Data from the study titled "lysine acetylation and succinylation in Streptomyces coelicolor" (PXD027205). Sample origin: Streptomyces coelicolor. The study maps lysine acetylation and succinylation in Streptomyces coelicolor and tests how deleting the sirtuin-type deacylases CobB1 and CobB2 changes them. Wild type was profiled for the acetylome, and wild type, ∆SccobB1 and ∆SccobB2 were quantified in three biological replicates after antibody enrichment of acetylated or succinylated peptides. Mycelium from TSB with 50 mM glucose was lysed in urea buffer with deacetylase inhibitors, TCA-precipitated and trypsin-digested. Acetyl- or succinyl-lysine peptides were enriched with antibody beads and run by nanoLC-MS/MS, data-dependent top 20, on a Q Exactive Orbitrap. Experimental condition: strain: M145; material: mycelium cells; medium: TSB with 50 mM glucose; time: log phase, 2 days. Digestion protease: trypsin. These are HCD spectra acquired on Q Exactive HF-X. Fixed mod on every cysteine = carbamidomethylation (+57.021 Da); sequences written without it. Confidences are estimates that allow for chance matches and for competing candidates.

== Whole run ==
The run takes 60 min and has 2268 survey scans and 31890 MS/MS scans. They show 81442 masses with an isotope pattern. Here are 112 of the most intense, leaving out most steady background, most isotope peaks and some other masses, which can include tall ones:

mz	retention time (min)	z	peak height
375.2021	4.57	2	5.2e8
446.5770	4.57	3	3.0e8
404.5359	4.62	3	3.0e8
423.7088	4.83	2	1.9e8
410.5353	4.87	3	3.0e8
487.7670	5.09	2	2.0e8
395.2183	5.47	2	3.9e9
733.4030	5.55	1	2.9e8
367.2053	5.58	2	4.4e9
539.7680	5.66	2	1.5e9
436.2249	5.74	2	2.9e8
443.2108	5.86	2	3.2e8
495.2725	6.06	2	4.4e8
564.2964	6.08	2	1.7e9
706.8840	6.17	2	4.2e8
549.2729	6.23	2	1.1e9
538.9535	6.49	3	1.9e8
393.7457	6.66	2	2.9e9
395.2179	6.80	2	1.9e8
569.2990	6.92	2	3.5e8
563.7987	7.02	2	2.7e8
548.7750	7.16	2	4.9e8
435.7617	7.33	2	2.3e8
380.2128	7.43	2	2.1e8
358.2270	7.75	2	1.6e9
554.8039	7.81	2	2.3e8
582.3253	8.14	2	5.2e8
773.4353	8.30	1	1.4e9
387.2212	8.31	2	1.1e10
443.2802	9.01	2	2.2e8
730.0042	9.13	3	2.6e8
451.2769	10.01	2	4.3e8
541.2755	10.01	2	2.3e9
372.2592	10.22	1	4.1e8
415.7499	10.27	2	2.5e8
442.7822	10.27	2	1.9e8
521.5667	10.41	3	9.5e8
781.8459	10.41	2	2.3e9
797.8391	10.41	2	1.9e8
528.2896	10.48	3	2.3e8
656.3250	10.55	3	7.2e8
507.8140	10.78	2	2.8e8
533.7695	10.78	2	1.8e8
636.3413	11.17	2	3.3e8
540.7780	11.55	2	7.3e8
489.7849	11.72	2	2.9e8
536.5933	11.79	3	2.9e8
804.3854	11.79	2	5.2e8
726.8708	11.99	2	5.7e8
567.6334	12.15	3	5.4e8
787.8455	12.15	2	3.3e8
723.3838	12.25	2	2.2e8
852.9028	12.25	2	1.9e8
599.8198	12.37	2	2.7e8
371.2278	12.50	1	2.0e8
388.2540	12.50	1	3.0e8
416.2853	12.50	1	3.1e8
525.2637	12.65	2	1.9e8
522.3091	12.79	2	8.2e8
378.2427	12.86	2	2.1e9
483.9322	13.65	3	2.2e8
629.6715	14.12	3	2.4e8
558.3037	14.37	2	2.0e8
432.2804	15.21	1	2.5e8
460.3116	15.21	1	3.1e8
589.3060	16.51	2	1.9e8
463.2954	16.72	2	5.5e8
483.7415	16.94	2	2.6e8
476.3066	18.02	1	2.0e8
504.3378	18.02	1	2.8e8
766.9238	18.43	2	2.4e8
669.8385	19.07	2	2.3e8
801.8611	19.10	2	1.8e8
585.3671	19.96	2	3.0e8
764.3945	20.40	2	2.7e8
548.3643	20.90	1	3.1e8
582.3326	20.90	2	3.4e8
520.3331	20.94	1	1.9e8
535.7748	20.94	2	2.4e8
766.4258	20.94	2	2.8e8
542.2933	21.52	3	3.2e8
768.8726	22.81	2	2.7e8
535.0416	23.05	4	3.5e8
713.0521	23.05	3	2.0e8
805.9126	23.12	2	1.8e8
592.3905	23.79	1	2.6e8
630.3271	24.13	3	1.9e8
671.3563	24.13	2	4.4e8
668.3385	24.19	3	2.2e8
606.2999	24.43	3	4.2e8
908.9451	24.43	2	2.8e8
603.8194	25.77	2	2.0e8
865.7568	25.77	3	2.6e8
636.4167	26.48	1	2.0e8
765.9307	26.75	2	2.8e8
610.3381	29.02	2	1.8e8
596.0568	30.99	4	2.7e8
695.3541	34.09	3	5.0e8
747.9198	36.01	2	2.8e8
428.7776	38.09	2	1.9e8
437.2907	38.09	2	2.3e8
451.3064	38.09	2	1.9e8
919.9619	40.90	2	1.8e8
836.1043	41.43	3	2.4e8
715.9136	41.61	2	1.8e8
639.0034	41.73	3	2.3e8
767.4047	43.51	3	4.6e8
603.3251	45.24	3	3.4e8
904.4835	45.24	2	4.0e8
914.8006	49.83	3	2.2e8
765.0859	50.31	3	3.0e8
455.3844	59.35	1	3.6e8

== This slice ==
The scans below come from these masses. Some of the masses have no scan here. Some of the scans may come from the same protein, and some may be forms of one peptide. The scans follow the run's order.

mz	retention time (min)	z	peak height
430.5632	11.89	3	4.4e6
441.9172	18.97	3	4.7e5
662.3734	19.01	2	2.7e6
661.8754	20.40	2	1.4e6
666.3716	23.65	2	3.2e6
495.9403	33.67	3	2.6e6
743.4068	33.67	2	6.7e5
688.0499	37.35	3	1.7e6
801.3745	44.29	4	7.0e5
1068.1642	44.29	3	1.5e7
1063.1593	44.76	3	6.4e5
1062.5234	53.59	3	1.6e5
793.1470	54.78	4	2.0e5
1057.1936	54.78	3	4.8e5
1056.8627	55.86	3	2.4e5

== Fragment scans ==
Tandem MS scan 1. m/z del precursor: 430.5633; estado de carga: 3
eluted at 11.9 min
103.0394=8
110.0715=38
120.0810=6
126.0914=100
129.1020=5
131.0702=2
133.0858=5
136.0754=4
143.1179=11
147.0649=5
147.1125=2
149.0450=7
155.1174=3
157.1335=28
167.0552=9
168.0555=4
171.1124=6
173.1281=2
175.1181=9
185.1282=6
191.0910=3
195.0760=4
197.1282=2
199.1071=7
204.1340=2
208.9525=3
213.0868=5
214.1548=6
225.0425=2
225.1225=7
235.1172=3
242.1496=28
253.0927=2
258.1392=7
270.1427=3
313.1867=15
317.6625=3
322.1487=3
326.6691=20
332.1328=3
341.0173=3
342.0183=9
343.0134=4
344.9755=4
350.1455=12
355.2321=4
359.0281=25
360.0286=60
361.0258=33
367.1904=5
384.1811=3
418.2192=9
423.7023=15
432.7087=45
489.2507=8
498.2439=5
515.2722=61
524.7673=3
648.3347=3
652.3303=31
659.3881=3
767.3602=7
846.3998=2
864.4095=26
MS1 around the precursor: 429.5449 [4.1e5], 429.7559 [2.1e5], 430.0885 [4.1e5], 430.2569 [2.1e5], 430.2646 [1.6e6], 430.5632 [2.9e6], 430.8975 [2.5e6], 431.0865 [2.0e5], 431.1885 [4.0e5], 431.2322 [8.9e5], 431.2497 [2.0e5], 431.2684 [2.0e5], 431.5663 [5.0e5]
Likeliest peptide: AK(ac)ALPDHPGWR (0.99)
Source protein: Exopolysaccharide phosphotransferase SCO2592 (SCO2592, Q9L1I4)
Labelled peaks:
| m/z | ion |
|---|---|
| 110.0715 | immonium H |
| 126.0914 | immonium K(ac)-NH3 |
| 143.1179 | immonium K(ac) |
| 157.1335 | AL-CO internal |
| 175.1181 | y1+ |
| 185.1282 | AL internal |
| 213.0868 | PD internal |
| 214.1548 | a2+ |
| 225.1225 | b2-NH3+ |
| 235.1172 | HP internal |
| 242.1496 | b2+ |
| 253.0927 | DH internal |
| 258.1392 | y4++ |
| 313.1867 | b3+ |
| 326.6691 | y5++ |
| 350.1455 | PDH internal |
| 355.2321 | K(ac)AL internal |
| 384.1811 | y6++ |
| 418.2192 | y3+ |
| 423.7023 | y7-H2O++ |
| 432.7087 | y7++ |
| 489.2507 | y8++ |
| 498.2439 | y4-NH3+ |
| 515.2722 | y4+ |
| 524.7673 | y9++ |
| 652.3303 | y5+ |
| 767.3602 | y6+ |
| 846.3998 | y7-H2O+ |
| 864.4095 | y7+ |

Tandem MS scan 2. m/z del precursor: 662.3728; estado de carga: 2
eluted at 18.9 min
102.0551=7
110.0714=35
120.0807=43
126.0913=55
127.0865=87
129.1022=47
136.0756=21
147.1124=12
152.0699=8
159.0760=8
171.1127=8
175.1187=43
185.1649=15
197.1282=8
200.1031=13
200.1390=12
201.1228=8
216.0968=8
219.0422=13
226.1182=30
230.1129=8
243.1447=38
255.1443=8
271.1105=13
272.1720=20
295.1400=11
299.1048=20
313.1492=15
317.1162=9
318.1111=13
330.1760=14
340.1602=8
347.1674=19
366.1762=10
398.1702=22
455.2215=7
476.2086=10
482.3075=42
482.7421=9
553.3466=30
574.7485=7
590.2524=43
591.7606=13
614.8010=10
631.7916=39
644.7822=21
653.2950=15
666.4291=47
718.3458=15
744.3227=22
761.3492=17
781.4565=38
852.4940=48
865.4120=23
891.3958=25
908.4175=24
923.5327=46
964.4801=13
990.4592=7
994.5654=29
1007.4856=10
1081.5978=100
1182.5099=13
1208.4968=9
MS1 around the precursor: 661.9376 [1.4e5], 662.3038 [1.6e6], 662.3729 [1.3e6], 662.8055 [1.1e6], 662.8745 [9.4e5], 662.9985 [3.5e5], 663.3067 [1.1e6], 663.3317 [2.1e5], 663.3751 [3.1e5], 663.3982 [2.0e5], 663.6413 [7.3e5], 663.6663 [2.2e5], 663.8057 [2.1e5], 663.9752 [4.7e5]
Likeliest peptide: AK(carb)SAAADLAPLPR (0.85); (carb)-AKSAAADLAPLPR (0.05)
Source protein: Gamma-glutamyl phosphate reductase (proA, Q9RDK1)
Labelled peaks, assuming the first:
| m/z | ion |
|---|---|
| 175.1187 | y1+ |
| 226.1182 | b2-NH3+ |
| 230.1129 | SAA internal |
| 243.1447 | b2+ |
| 255.1443 | y2-NH3+ |
| 272.1720 | y2+ |
| 313.1492 | b3-NH3+ |
| 330.1760 | b3+ |
| 455.2215 | b5-NH3+ |
| 482.3075 | y4+ |
| 553.3466 | y5+ |
| 666.4291 | y6+ |
| 781.4565 | y7+ |
| 852.4940 | y8+ |
| 923.5327 | y9+ |
| 994.5654 | y10+ |
| 1081.5978 | y11+ |

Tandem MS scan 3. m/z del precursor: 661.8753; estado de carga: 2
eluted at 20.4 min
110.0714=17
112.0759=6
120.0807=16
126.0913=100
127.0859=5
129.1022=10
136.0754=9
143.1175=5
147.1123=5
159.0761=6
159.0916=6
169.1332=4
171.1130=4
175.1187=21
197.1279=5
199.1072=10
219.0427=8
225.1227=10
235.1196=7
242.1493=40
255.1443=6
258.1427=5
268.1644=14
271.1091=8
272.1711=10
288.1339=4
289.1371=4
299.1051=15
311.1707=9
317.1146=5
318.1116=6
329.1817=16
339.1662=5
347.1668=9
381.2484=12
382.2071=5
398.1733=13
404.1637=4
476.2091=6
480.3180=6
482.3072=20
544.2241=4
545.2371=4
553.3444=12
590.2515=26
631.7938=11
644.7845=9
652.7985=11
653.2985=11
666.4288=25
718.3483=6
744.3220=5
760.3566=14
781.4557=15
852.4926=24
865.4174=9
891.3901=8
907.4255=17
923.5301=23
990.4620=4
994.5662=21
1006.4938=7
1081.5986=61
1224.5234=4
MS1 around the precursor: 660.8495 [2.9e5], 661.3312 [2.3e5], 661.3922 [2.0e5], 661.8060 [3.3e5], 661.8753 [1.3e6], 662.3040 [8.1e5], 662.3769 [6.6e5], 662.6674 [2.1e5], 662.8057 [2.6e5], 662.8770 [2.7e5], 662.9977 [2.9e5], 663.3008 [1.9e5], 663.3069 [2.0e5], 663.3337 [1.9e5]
Against scan 2, this peptide measures about 0.99 Da lighter. Shared peaks include scan 2's y4+, y5+, y6+, y7+, y8+, y9+, y10+ and y11+. Shifted by that mass: scan 2's b2+ to 242.1493, b3+ to 329.1817.
Likeliest peptide: AK(ac)SAAADLAPLPR (0.99)
Source protein: Gamma-glutamyl phosphate reductase (proA, Q9RDK1)
Labelled peaks:
| m/z | ion |
|---|---|
| 126.0913 | immonium K(ac)-NH3 |
| 143.1175 | immonium K(ac) |
| 175.1187 | y1+ |
| 225.1227 | b2-NH3+ |
| 242.1493 | b2+ |
| 255.1443 | y2-NH3+ |
| 272.1711 | y2+ |
| 311.1707 | b3-H2O+ |
| 329.1817 | b3+ |
| 382.2071 | b4-H2O+ |
| 482.3072 | y4+ |
| 553.3444 | y5+ |
| 666.4288 | y6+ |
| 781.4557 | y7+ |
| 852.4926 | y8+ |
| 923.5301 | y9+ |
| 994.5662 | y10+ |
| 1081.5986 | y11+ |

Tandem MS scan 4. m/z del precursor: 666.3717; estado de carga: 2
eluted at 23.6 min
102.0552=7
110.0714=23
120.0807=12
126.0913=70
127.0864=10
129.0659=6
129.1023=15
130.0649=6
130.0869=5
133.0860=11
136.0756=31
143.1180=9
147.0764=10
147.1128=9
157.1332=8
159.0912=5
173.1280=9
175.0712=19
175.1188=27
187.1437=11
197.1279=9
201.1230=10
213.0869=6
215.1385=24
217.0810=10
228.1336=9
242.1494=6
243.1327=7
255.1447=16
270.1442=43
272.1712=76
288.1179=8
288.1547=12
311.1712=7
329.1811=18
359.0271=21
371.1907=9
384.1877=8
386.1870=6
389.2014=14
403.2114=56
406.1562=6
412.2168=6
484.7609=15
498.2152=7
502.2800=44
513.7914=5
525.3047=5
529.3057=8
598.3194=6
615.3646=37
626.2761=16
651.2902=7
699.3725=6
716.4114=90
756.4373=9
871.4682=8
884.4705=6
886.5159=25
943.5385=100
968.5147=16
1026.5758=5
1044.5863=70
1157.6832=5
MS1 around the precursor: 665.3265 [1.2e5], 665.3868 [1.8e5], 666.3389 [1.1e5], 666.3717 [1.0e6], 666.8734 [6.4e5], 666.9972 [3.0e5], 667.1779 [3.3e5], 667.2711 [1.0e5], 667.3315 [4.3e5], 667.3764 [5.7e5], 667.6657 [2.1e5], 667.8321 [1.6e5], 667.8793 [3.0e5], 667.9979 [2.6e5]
Likeliest peptide: SSLTGK(ac)TIVMPR (0.99)
Source protein: Exopolysaccharide phosphotransferase SCO2592 (SCO2592, Q9L1I4)
Labelled peaks:
| m/z | ion |
|---|---|
| 126.0913 | immonium K(ac)-NH3 |
| 143.1180 | immonium K(ac) |
| 147.0764 | a2+ |
| 173.1280 | SL-CO internal |
| 175.0712 | b2+ |
| 175.1188 | y1+ |
| 187.1437 | LT-CO internal |
| 197.1279 | LT-H2O internal |
| 201.1230 | SL internal |
| 215.1385 | LT internal |
| 228.1336 | GK(ac) internal |
| 255.1447 | y2-NH3+ |
| 270.1442 | b3-H2O+ |
| 272.1712 | y2+ |
| 288.1547 | b3+ |
| 311.1712 | TGK(ac)-H2O internal |
| 329.1811 | TGK(ac) internal |
| 371.1907 | b4-H2O+ |
| 386.1870 | y3-NH3+ |
| 389.2014 | b4+ |
| 403.2114 | y3+ |
| 502.2800 | y4+ |
| 513.7914 | y9-H2O++ |
| 598.3194 | b6-H2O+ |
| 615.3646 | y5+ |
| 699.3725 | b7-H2O+ |
| 716.4114 | y6+ |
| 886.5159 | y7+ |
| 943.5385 | y8+ |
| 1026.5758 | y9-H2O+ |
| 1044.5863 | y9+ |

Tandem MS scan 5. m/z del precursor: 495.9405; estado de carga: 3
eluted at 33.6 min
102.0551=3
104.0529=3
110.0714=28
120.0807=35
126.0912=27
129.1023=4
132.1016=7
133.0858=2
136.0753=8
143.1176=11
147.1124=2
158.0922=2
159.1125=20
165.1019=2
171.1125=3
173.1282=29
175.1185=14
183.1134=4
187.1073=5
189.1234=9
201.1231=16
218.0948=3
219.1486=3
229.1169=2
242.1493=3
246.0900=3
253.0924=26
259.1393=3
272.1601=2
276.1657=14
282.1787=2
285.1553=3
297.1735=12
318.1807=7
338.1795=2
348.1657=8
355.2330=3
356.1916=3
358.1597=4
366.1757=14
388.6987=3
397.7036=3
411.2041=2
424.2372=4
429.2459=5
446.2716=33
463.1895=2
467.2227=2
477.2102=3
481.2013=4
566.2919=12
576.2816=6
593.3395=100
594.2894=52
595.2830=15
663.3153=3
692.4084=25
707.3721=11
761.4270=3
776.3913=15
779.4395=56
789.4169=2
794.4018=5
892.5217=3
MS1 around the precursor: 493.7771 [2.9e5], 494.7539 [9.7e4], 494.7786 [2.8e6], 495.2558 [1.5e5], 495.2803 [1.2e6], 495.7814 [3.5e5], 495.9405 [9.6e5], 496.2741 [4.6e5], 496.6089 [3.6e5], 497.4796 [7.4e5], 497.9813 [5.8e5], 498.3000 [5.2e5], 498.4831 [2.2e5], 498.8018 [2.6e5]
Likeliest peptide: HDIEVLSVFK(ac)TR (0.99)
Source protein: Exopolysaccharide phosphotransferase SCO2592 (SCO2592, Q9L1I4)
Labelled peaks:
| m/z | ion |
|---|---|
| 102.0551 | immonium E |
| 110.0714 | immonium H |
| 120.0807 | immonium F |
| 126.0912 | immonium K(ac)-NH3 |
| 143.1176 | immonium K(ac) |
| 158.0922 | y1-NH3+ |
| 159.1125 | SV-CO internal |
| 173.1282 | LS-CO internal |
| 175.1185 | y1+ |
| 183.1134 | LS-H2O internal |
| 187.1073 | SV internal |
| 201.1231 | LS internal |
| 229.1169 | DI internal |
| 253.0924 | b2+ |
| 259.1393 | y2-NH3+ |
| 272.1601 | K(ac)T internal |
| 276.1657 | y2+ |
| 297.1735 | y4++ |
| 318.1807 | FK(ac) internal |
| 338.1795 | a3+ |
| 348.1657 | b3-H2O+ |
| 358.1597 | DIE internal |
| 366.1757 | b3+ |
| 388.6987 | b7-H2O++ |
| 397.7036 | b7++ |
| 429.2459 | y3-NH3+ |
| 446.2716 | y3+ |
| 477.2102 | b4-H2O+ |
| 566.2919 | a5+ |
| 576.2816 | b5-H2O+ |
| 593.3395 | y4+ |
| 594.2894 | b5+ |
| 692.4084 | y5+ |
| 707.3721 | b6+ |
| 761.4270 | y6-H2O+ |
| 776.3913 | b7-H2O+ |
| 779.4395 | y6+ |
| 794.4018 | b7+ |
| 892.5217 | y7+ |

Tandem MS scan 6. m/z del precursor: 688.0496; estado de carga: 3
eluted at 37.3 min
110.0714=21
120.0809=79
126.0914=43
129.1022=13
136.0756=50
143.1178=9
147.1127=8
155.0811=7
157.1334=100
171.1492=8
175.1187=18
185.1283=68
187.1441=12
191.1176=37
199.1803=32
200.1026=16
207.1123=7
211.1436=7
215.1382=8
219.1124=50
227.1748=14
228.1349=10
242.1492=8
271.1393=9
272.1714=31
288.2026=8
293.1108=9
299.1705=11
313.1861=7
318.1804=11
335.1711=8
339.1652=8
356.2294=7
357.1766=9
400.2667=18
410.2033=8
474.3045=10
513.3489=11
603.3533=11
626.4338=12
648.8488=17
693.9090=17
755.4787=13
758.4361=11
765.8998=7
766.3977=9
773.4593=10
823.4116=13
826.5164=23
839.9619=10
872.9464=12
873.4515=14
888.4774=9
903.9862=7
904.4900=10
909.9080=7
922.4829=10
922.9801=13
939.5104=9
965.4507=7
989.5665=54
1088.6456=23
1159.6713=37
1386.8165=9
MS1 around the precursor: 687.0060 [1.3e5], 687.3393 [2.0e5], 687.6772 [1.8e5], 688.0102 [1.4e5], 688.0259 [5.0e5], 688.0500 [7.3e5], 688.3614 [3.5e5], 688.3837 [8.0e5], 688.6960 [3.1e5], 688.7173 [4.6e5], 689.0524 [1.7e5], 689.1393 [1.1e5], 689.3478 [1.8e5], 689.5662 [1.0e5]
Likeliest peptide: ALAGAYEGK(ac)AVYAELLKPR (0.99)
Source protein: Exopolysaccharide phosphotransferase SCO2592 (SCO2592, Q9L1I4)
Labelled peaks:
| m/z | ion |
|---|---|
| 126.0914 | immonium K(ac)-NH3 |
| 136.0756 | immonium Y |
| 143.1178 | immonium K(ac) |
| 157.1334 | a2+ |
| 175.1187 | y1+ |
| 185.1283 | b2+ |
| 199.1803 | LL-CO internal |
| 200.1026 | AGA internal |
| 227.1748 | LL internal |
| 228.1349 | GK(ac) internal |
| 242.1492 | K(ac)A internal |
| 272.1714 | y2+ |
| 293.1108 | YE internal |
| 299.1705 | GK(ac)A internal |
| 313.1861 | b4+ |
| 339.1652 | EGK(ac)-H2O internal |
| 357.1766 | EGK(ac) internal |
| 400.2667 | y3+ |
| 513.3489 | y4+ |
| 626.4338 | y5+ |
| 693.9090 | y12++ |
| 755.4787 | y6+ |
| 758.4361 | y13++ |
| 766.3977 | b15-H2O++ |
| 826.5164 | y7+ |
| 839.9619 | y14++ |
| 903.9862 | y16++ |
| 904.4900 | y16++ isotope |
| 939.5104 | y17++ |
| 989.5665 | y8+ |
| 1088.6456 | y9+ |
| 1159.6713 | y10+ |
| 1386.8165 | y12+ |

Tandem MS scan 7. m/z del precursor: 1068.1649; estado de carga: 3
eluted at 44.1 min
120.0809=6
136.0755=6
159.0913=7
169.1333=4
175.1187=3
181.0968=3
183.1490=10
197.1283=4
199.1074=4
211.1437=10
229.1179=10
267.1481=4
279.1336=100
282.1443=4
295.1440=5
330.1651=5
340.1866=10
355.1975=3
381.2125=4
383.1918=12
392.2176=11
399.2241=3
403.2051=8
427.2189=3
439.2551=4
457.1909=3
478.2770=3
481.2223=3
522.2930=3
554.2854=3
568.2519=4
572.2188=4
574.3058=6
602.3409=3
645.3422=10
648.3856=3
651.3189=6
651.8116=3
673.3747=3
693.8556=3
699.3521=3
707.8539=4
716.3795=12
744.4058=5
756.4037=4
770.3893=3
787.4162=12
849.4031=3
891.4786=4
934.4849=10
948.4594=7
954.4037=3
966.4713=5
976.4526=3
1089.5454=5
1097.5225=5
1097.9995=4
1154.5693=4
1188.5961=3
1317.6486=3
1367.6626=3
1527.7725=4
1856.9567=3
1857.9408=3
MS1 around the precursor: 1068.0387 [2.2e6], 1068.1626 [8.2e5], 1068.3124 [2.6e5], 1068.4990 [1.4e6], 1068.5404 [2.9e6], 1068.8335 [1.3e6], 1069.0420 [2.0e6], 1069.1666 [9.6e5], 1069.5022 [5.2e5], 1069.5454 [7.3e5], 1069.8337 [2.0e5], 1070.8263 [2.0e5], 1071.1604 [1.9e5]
Likeliest peptide: FFWSPTTVPVGEPTEEDEGYFAAAK(carb)NNR (0.40)
Source protein: Exopolysaccharide phosphotransferase SCO2592 (SCO2592, Q9L1I4), if the peptide is right
Labelled peaks:
| m/z | ion |
|---|---|
| 120.0809 | immonium F |
| 136.0755 | immonium Y |
| 159.0913 | immonium W |
| 175.1187 | y1+ |
| 267.1481 | a2+ |
| 295.1440 | b2+ |
| 383.1918 | PVGE internal |
| 399.2241 | PTTV internal |
| 403.2051 | y3+ |
| 457.1909 | EPTE internal |
| 481.2223 | b3+ |
| 568.2519 | b4+ |
| 572.2188 | PTEED internal |
| 574.3058 | y4+ |
| 645.3422 | y5+ |
| 699.3521 | y6-NH3+ |
| 716.3795 | y6+ |
| 770.3893 | y7-NH3+ |
| 787.4162 | y7+ |
| 934.4849 | y8+ |
| 948.4594 | b8-H2O+ |
| 966.4713 | b8+ |
| 1154.5693 | y10+ |

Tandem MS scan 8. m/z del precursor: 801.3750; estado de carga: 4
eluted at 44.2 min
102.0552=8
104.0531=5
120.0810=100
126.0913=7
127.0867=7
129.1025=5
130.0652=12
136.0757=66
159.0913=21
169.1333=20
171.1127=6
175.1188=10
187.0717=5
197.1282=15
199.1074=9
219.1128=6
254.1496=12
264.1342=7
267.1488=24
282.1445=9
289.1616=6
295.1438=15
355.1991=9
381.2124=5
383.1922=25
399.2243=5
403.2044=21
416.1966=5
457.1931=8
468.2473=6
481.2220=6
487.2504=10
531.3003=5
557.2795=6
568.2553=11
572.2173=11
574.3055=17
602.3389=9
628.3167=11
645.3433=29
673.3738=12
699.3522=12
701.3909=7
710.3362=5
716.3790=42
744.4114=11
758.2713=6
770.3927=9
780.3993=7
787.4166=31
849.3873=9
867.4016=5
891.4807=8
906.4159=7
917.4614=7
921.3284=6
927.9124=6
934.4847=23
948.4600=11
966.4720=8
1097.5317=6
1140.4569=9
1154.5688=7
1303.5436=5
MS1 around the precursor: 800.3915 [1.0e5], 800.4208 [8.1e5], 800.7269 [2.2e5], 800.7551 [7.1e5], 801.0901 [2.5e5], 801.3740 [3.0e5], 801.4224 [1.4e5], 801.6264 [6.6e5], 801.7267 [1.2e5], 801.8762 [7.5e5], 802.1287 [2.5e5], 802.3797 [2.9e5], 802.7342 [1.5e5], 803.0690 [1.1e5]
Likeliest peptide: FFWSPTTVPVGEPTEEDEGYFAAAK(carb)NNR (0.90)
Source protein: Exopolysaccharide phosphotransferase SCO2592 (SCO2592, Q9L1I4)
Labelled peaks:
| m/z | ion |
|---|---|
| 102.0552 | immonium E |
| 120.0810 | immonium F |
| 136.0757 | immonium Y |
| 159.0913 | immonium W |
| 169.1333 | VP-CO internal |
| 171.1127 | PT-CO internal |
| 175.1188 | y1+ |
| 187.0717 | GE internal |
| 197.1282 | VP internal |
| 199.1074 | PT internal |
| 219.1128 | FA internal |
| 254.1496 | PVG internal |
| 267.1488 | a2+ |
| 289.1616 | y2+ |
| 295.1438 | b2+ |
| 383.1922 | PVGE internal |
| 399.2243 | PTTV internal |
| 403.2044 | y3+ |
| 457.1931 | EPTE internal |
| 481.2220 | b3+ |
| 557.2795 | y4-NH3+ |
| 568.2553 | b4+ |
| 572.2173 | PTEED internal |
| 574.3055 | y4+ |
| 628.3167 | y5-NH3+ |
| 645.3433 | y5+ |
| 699.3522 | y6-NH3+ |
| 716.3790 | y6+ |
| 770.3927 | y7-NH3+ |
| 787.4166 | y7+ |
| 849.3873 | b7-H2O+ |
| 867.4016 | b7+ |
| 917.4614 | y8-NH3+ |
| 927.9124 | y16++ |
| 934.4847 | y8+ |
| 948.4600 | b8-H2O+ |
| 966.4720 | b8+ |
| 1154.5688 | y10+ |

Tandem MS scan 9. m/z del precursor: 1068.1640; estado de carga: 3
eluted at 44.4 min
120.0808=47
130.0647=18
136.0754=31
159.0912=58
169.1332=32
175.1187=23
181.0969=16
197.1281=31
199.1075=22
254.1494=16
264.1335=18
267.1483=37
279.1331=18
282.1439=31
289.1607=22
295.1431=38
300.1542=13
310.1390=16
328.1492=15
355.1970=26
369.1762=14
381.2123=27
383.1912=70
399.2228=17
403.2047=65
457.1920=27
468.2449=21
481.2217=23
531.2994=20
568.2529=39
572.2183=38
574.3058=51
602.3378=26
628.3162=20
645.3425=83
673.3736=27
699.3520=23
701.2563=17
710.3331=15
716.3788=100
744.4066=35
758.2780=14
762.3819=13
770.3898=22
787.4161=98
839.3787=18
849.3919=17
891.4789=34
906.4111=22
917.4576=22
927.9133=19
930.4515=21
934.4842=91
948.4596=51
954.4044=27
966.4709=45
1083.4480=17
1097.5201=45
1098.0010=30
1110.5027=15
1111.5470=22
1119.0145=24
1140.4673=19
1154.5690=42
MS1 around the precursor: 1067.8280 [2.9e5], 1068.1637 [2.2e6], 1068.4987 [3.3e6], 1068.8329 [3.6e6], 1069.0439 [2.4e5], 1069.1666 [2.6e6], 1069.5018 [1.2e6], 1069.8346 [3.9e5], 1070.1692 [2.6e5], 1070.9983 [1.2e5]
Same neutral mass as scan 8, at another charge and at about the same time. The peaks in common include that scan's y3+, y4+, y5+, y6+, y7+, y8+, y10+ and y16++.
Likeliest peptide: FFWSPTTVPVGEPTEEDEGYFAAAK(carb)NNR (0.90)
Source protein: Exopolysaccharide phosphotransferase SCO2592 (SCO2592, Q9L1I4)
Labelled peaks:
| m/z | ion |
|---|---|
| 120.0808 | immonium F |
| 136.0754 | immonium Y |
| 159.0912 | immonium W |
| 169.1332 | VP-CO internal |
| 175.1187 | y1+ |
| 181.0969 | PT-H2O internal |
| 197.1281 | VP internal |
| 199.1075 | PT internal |
| 254.1494 | PVG internal |
| 267.1483 | a2+ |
| 282.1439 | PTT-H2O internal |
| 289.1607 | y2+ |
| 295.1431 | b2+ |
| 300.1542 | PTT internal |
| 310.1390 | EPT-H2O internal |
| 328.1492 | EPT internal |
| 383.1912 | PVGE internal |
| 399.2228 | PTTV internal |
| 403.2047 | y3+ |
| 457.1920 | EPTE internal |
| 481.2217 | b3+ |
| 568.2529 | b4+ |
| 572.2183 | PTEED internal |
| 574.3058 | y4+ |
| 628.3162 | y5-NH3+ |
| 645.3425 | y5+ |
| 699.3520 | y6-NH3+ |
| 716.3788 | y6+ |
| 770.3898 | y7-NH3+ |
| 787.4161 | y7+ |
| 849.3919 | b7-H2O+ |
| 917.4576 | y8-NH3+ |
| 927.9133 | y16++ |
| 934.4842 | y8+ |
| 948.4596 | b8-H2O+ |
| 966.4709 | b8+ |
| 1110.5027 | y20-NH3++ |
| 1119.0145 | y20++ |
| 1154.5690 | y10+ |

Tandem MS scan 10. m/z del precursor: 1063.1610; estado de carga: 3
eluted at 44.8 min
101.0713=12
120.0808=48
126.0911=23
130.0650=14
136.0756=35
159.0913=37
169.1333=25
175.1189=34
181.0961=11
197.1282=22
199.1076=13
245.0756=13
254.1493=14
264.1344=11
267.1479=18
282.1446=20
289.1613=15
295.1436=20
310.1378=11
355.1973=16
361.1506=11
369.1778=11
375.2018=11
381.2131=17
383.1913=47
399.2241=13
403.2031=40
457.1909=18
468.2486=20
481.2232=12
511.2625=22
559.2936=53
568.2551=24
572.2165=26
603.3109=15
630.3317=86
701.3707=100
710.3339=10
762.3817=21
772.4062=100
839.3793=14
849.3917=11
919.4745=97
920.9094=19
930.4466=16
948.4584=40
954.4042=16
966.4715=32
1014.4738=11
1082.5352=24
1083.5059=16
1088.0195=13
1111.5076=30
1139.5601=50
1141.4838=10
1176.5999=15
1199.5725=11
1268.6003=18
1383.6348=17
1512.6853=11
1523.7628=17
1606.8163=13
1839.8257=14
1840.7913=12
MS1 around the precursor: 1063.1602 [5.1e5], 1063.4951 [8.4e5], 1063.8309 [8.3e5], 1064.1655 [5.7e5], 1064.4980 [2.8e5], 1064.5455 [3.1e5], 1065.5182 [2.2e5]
Compared with scan 9, the neutral mass is about 15.01 Da lighter. Shared peaks include that scan's b2+, b3+, b4+, b8+, y1+, y2+ and y3+. Moved by the same mass: scan 9's y4+ to 559.2936, y5+ to 630.3317, y6+ to 701.3707, y7+ to 772.4062, y8+ to 919.4745.
Likeliest peptide: FFWSPTTVPVGEPTEEDEGYFAAAK(fo)NNR (0.90)
Source protein: Exopolysaccharide phosphotransferase SCO2592 (SCO2592, Q9L1I4)
Labelled peaks:
| m/z | ion |
|---|---|
| 120.0808 | immonium F |
| 136.0756 | immonium Y |
| 159.0913 | immonium W |
| 169.1333 | VP-CO internal |
| 175.1189 | y1+ |
| 181.0961 | PT-H2O internal |
| 197.1282 | VP internal |
| 199.1076 | PT internal |
| 245.0756 | ED internal |
| 254.1493 | PVG internal |
| 267.1479 | a2+ |
| 289.1613 | y2+ |
| 295.1436 | b2+ |
| 383.1913 | PVGE internal |
| 399.2241 | PTTV internal |
| 403.2031 | y3+ |
| 457.1909 | EPTE internal |
| 481.2232 | b3+ |
| 559.2936 | y4+ |
| 568.2551 | b4+ |
| 572.2165 | PTEED internal |
| 630.3317 | y5+ |
| 701.3707 | y6+ |
| 772.4062 | y7+ |
| 849.3917 | b7-H2O+ |
| 919.4745 | y8+ |
| 948.4584 | b8-H2O+ |
| 966.4715 | b8+ |
| 1082.5352 | y9+ |
| 1111.5076 | y20++ |
| 1139.5601 | y10+ |
| 1268.6003 | y11+ |
| 1383.6348 | y12+ |
| 1839.8257 | y16+ |

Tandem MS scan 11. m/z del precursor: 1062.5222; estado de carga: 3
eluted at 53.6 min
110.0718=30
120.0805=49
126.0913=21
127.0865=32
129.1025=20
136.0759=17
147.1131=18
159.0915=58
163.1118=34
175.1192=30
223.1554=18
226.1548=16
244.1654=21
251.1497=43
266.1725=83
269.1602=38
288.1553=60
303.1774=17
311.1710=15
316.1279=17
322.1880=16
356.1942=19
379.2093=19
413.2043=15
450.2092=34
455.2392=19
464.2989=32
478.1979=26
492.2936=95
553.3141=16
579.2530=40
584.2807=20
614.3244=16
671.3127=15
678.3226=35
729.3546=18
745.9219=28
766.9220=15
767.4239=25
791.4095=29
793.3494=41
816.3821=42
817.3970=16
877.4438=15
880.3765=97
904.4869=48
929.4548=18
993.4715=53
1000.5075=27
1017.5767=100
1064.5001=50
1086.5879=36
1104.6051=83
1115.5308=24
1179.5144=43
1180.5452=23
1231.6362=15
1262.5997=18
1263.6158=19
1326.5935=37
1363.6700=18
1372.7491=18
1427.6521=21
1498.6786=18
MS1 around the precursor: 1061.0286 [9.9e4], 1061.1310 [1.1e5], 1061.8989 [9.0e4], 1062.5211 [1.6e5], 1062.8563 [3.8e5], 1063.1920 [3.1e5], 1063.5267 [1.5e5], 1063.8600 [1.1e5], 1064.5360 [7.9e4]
Likeliest peptide: HLAGLPSDLISPK(carb)WEATFDALSDVEM(ox)QR (0.90)
Source protein: Exopolysaccharide phosphotransferase SCO2592 (SCO2592, Q9L1I4)
Labelled peaks:
| m/z | ion |
|---|---|
| 110.0718 | immonium H |
| 120.0805 | immonium F |
| 159.0915 | immonium W |
| 175.1192 | y1+ |
| 223.1554 | a2+ |
| 251.1497 | b2+ |
| 269.1602 | PK(carb) internal |
| 303.1774 | y2+ |
| 316.1279 | WE internal |
| 322.1880 | b3+ |
| 356.1942 | SPK(carb) internal |
| 379.2093 | b4+ |
| 413.2043 | LPSD internal |
| 450.2092 | y3+ |
| 455.2392 | PK(carb)W internal |
| 464.2989 | a5+ |
| 492.2936 | b5+ |
| 579.2530 | y4+ |
| 584.2807 | PK(carb)WE internal |
| 614.3244 | y5-CH4SO+ |
| 678.3226 | y5+ |
| 729.3546 | y6-CH4SO+ |
| 791.4095 | b8+ |
| 793.3494 | y6+ |
| 816.3821 | y7-CH4SO+ |
| 880.3765 | y7+ |
| 904.4869 | b9+ |
| 993.4715 | y8+ |
| 1000.5075 | y9-CH4SO+ |
| 1017.5767 | b10+ |
| 1064.5001 | y9+ |
| 1086.5879 | b11-H2O+ |
| 1104.6051 | b11+ |
| 1115.5308 | y10-CH4SO+ |
| 1179.5144 | y10+ |
| 1262.5997 | y11-CH4SO+ |
| 1326.5935 | y11+ |
| 1372.7491 | b13+ |
| 1427.6521 | y12+ |
| 1498.6786 | y13+ |

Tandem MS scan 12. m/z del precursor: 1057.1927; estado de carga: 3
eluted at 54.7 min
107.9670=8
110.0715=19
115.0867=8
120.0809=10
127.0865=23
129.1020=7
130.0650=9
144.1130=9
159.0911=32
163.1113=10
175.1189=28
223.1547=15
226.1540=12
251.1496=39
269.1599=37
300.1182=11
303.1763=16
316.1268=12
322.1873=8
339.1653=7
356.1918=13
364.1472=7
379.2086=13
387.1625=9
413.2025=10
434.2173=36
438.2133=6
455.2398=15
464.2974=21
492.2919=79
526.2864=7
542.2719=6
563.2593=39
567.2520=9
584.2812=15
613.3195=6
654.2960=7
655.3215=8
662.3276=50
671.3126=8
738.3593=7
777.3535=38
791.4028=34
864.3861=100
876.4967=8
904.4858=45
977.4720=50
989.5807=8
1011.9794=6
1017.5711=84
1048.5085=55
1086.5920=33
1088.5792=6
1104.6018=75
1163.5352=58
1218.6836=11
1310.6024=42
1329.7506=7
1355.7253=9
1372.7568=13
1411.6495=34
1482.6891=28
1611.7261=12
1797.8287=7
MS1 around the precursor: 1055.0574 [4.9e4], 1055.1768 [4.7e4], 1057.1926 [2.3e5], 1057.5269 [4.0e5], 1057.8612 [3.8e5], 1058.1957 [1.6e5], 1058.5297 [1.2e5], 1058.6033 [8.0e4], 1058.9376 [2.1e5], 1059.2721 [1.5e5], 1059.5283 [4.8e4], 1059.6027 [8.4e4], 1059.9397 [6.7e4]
Relative to scan 11, the neutral mass is about 15.99 Da lighter. The peaks in common include that scan's b5+, b8+, b9+, b10+, b11+, b13+, y1+ and y2+. Shifted by that mass: scan 11's y3+ to 434.2173, y4+ to 563.2593, y5+ to 662.3276, y6+ to 777.3535, y7+ to 864.3861.
Likeliest peptide: HLAGLPSDLISPK(carb)WEATFDALSDVEMQR (0.90)
Source protein: Exopolysaccharide phosphotransferase SCO2592 (SCO2592, Q9L1I4)
Labelled peaks:
| m/z | ion |
|---|---|
| 110.0715 | immonium H |
| 120.0809 | immonium F |
| 159.0911 | immonium W |
| 175.1189 | y1+ |
| 223.1547 | a2+ |
| 251.1496 | b2+ |
| 269.1599 | PK(carb) internal |
| 300.1182 | PSD internal |
| 303.1763 | y2+ |
| 316.1268 | WE internal |
| 322.1873 | b3+ |
| 356.1918 | SPK(carb) internal |
| 364.1472 | TFD internal |
| 379.2086 | b4+ |
| 387.1625 | WEA internal |
| 413.2025 | LPSD internal |
| 434.2173 | y3+ |
| 455.2398 | PK(carb)W internal |
| 464.2974 | a5+ |
| 492.2919 | b5+ |
| 526.2864 | PSDLI internal |
| 542.2719 | SPK(carb)W internal |
| 563.2593 | y4+ |
| 584.2812 | PK(carb)WE internal |
| 613.3195 | PSDLIS internal |
| 655.3215 | PK(carb)WEA internal |
| 662.3276 | y5+ |
| 777.3535 | y6+ |
| 791.4028 | b8+ |
| 864.3861 | y7+ |
| 876.4967 | a9+ |
| 904.4858 | b9+ |
| 977.4720 | y8+ |
| 989.5807 | a10+ |
| 1017.5711 | b10+ |
| 1048.5085 | y9+ |
| 1086.5920 | b11-H2O+ |
| 1104.6018 | b11+ |
| 1163.5352 | y10+ |
| 1310.6024 | y11+ |
| 1355.7253 | b13-NH3+ |
| 1372.7568 | b13+ |
| 1411.6495 | y12+ |
| 1482.6891 | y13+ |
| 1611.7261 | y14+ |

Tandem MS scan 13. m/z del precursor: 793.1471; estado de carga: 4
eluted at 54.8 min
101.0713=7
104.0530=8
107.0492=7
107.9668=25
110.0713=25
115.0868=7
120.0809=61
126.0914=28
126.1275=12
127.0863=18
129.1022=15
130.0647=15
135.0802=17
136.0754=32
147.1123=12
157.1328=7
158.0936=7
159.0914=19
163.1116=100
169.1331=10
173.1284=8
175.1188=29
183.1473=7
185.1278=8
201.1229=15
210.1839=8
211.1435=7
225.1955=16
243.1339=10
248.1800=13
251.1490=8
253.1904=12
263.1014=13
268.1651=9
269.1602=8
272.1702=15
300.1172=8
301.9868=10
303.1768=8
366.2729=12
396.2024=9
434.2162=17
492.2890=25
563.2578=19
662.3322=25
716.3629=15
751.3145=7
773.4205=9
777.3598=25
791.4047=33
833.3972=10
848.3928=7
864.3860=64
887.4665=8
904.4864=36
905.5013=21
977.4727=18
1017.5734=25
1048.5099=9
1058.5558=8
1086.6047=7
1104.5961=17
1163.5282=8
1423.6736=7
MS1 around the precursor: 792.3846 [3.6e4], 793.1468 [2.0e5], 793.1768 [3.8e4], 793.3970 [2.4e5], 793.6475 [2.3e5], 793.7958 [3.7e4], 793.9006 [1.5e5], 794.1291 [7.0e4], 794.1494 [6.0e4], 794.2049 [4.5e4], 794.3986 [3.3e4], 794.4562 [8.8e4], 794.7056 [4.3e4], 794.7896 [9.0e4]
Likeliest peptide: HLAGLPSDLISPK(ac)WEATFDALSDVEMQR selected as M+1 (0.99)
Source protein: Exopolysaccharide phosphotransferase SCO2592 (SCO2592, Q9L1I4)
Labelled peaks:
| m/z | ion |
|---|---|
| 101.0713 | immonium Q |
| 104.0530 | immonium M |
| 110.0713 | immonium H |
| 120.0809 | immonium F |
| 126.0914 | immonium K(ac)-NH3 |
| 157.1328 | LA-CO internal |
| 158.0936 | y1-NH3+ |
| 159.0914 | immonium W |
| 173.1284 | IS-CO internal |
| 175.1188 | y1+ |
| 183.1473 | LP-CO internal |
| 185.1278 | LA internal |
| 201.1229 | IS internal |
| 211.1435 | LP internal |
| 251.1490 | b2+ |
| 263.1014 | FD internal |
| 268.1651 | PK(ac) internal |
| 300.1172 | PSD internal |
| 303.1768 | y2+ |
| 396.2024 | b8++ |
| 434.2162 | y3+ |
| 492.2890 | b5+ |
| 563.2578 | y4+ |
| 662.3322 | y5+ |
| 777.3598 | y6+ |
| 791.4047 | b8+ |
| 864.3860 | y7+ |
| 904.4864 | b9+ |
| 977.4727 | y8+ |
| 1017.5734 | b10+ |
| 1048.5099 | y9+ |
| 1086.6047 | b11-H2O+ |
| 1104.5961 | b11+ |
| 1163.5282 | y10+ |

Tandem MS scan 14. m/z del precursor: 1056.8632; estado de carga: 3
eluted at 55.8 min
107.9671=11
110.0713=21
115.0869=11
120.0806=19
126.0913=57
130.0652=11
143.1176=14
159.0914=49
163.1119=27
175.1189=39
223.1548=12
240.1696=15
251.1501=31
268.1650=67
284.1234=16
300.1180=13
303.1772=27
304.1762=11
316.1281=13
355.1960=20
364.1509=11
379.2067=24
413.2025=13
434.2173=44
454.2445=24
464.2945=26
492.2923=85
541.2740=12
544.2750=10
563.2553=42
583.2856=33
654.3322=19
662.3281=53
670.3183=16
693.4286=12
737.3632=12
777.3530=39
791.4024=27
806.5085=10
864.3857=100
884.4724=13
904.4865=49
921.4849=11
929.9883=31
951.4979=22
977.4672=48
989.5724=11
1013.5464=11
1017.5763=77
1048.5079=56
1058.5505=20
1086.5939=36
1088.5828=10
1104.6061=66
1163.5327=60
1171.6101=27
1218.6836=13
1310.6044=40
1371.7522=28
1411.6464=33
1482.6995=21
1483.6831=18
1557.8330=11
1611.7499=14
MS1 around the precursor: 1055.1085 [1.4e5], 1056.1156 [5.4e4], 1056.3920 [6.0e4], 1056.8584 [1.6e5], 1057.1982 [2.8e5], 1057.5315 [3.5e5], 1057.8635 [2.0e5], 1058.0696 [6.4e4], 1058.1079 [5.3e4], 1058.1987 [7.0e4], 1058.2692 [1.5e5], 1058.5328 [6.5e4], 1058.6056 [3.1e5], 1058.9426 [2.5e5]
Relative to scan 12, the neutral mass is about 0.99 Da lighter. Recurring here: scan 12's y6+, y7+, y8+, y9+, y10+, y11+, y12+ and y13+. Moved by the same mass: scan 12's b13+ to 1371.7522.
Likeliest peptide: HLAGLPSDLISPK(ac)WEATFDALSDVEMQR (0.99)
Source protein: Exopolysaccharide phosphotransferase SCO2592 (SCO2592, Q9L1I4)
Labelled peaks:
| m/z | ion |
|---|---|
| 110.0713 | immonium H |
| 120.0806 | immonium F |
| 126.0913 | immonium K(ac)-NH3 |
| 143.1176 | immonium K(ac) |
| 159.0914 | immonium W |
| 175.1189 | y1+ |
| 223.1548 | a2+ |
| 240.1696 | PK(ac)-CO internal |
| 251.1501 | b2+ |
| 268.1650 | PK(ac) internal |
| 300.1180 | PSD internal |
| 303.1772 | y2+ |
| 304.1762 | b3-H2O+ |
| 316.1281 | WE internal |
| 355.1960 | SPK(ac) internal |
| 364.1509 | TFD internal |
| 379.2067 | b4+ |
| 413.2025 | LPSD internal |
| 434.2173 | y3+ |
| 454.2445 | PK(ac)W internal |
| 464.2945 | a5+ |
| 492.2923 | b5+ |
| 541.2740 | SPK(ac)W internal |
| 563.2553 | y4+ |
| 583.2856 | PK(ac)WE internal |
| 662.3281 | y5+ |
| 777.3530 | y6+ |
| 791.4024 | b8+ |
| 864.3857 | y7+ |
| 904.4865 | b9+ |
| 929.9883 | b17++ |
| 977.4672 | y8+ |
| 989.5724 | a10+ |
| 1017.5763 | b10+ |
| 1048.5079 | y9+ |
| 1086.5939 | b11-H2O+ |
| 1104.6061 | b11+ |
| 1163.5327 | y10+ |
| 1310.6044 | y11+ |
| 1371.7522 | b13+ |
| 1411.6464 | y12+ |
| 1482.6995 | y13+ |
| 1557.8330 | b14+ |

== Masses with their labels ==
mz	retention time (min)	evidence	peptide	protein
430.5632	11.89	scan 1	AK(ac)ALPDHPGWR	SCO2592
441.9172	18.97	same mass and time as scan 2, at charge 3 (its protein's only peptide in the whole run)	AK(carb)SAAADLAPLPR (site uncertain)	proA (rests on one peptide)
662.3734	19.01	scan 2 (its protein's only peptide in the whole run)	AK(carb)SAAADLAPLPR (site uncertain)	proA (rests on one peptide)
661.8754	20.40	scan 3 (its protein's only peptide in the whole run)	AK(ac)SAAADLAPLPR	proA (rests on one peptide)
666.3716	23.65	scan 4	SSLTGK(ac)TIVMPR	SCO2592
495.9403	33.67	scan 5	HDIEVLSVFK(ac)TR	SCO2592
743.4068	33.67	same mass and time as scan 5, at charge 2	HDIEVLSVFK(ac)TR	SCO2592
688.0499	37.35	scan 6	ALAGAYEGK(ac)AVYAELLKPR	SCO2592
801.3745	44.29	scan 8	FFWSPTTVPVGEPTEEDEGYFAAAK(carb)NNR	SCO2592
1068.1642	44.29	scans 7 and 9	FFWSPTTVPVGEPTEEDEGYFAAAK(carb)NNR	SCO2592
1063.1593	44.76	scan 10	FFWSPTTVPVGEPTEEDEGYFAAAK(fo)NNR	SCO2592
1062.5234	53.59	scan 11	HLAGLPSDLISPK(carb)WEATFDALSDVEM(ox)QR	SCO2592
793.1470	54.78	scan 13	HLAGLPSDLISPK(ac)WEATFDALSDVEMQR selected as M+1	SCO2592
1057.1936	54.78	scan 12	HLAGLPSDLISPK(carb)WEATFDALSDVEMQR	SCO2592
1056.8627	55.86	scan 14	HLAGLPSDLISPK(ac)WEATFDALSDVEMQR	SCO2592

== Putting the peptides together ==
- Scans 1, 4, 5, 6, 8, 9, 10, 11, 12, 13 and 14: 6 peptides of Exopolysaccharide phosphotransferase SCO2592 (SCO2592, Q9L1I4). These scans cover residues 31-42, 81-108, 204-215, 231-241, 508-526 and 778-805 of its 942 residues. Scan 7 may belong here too.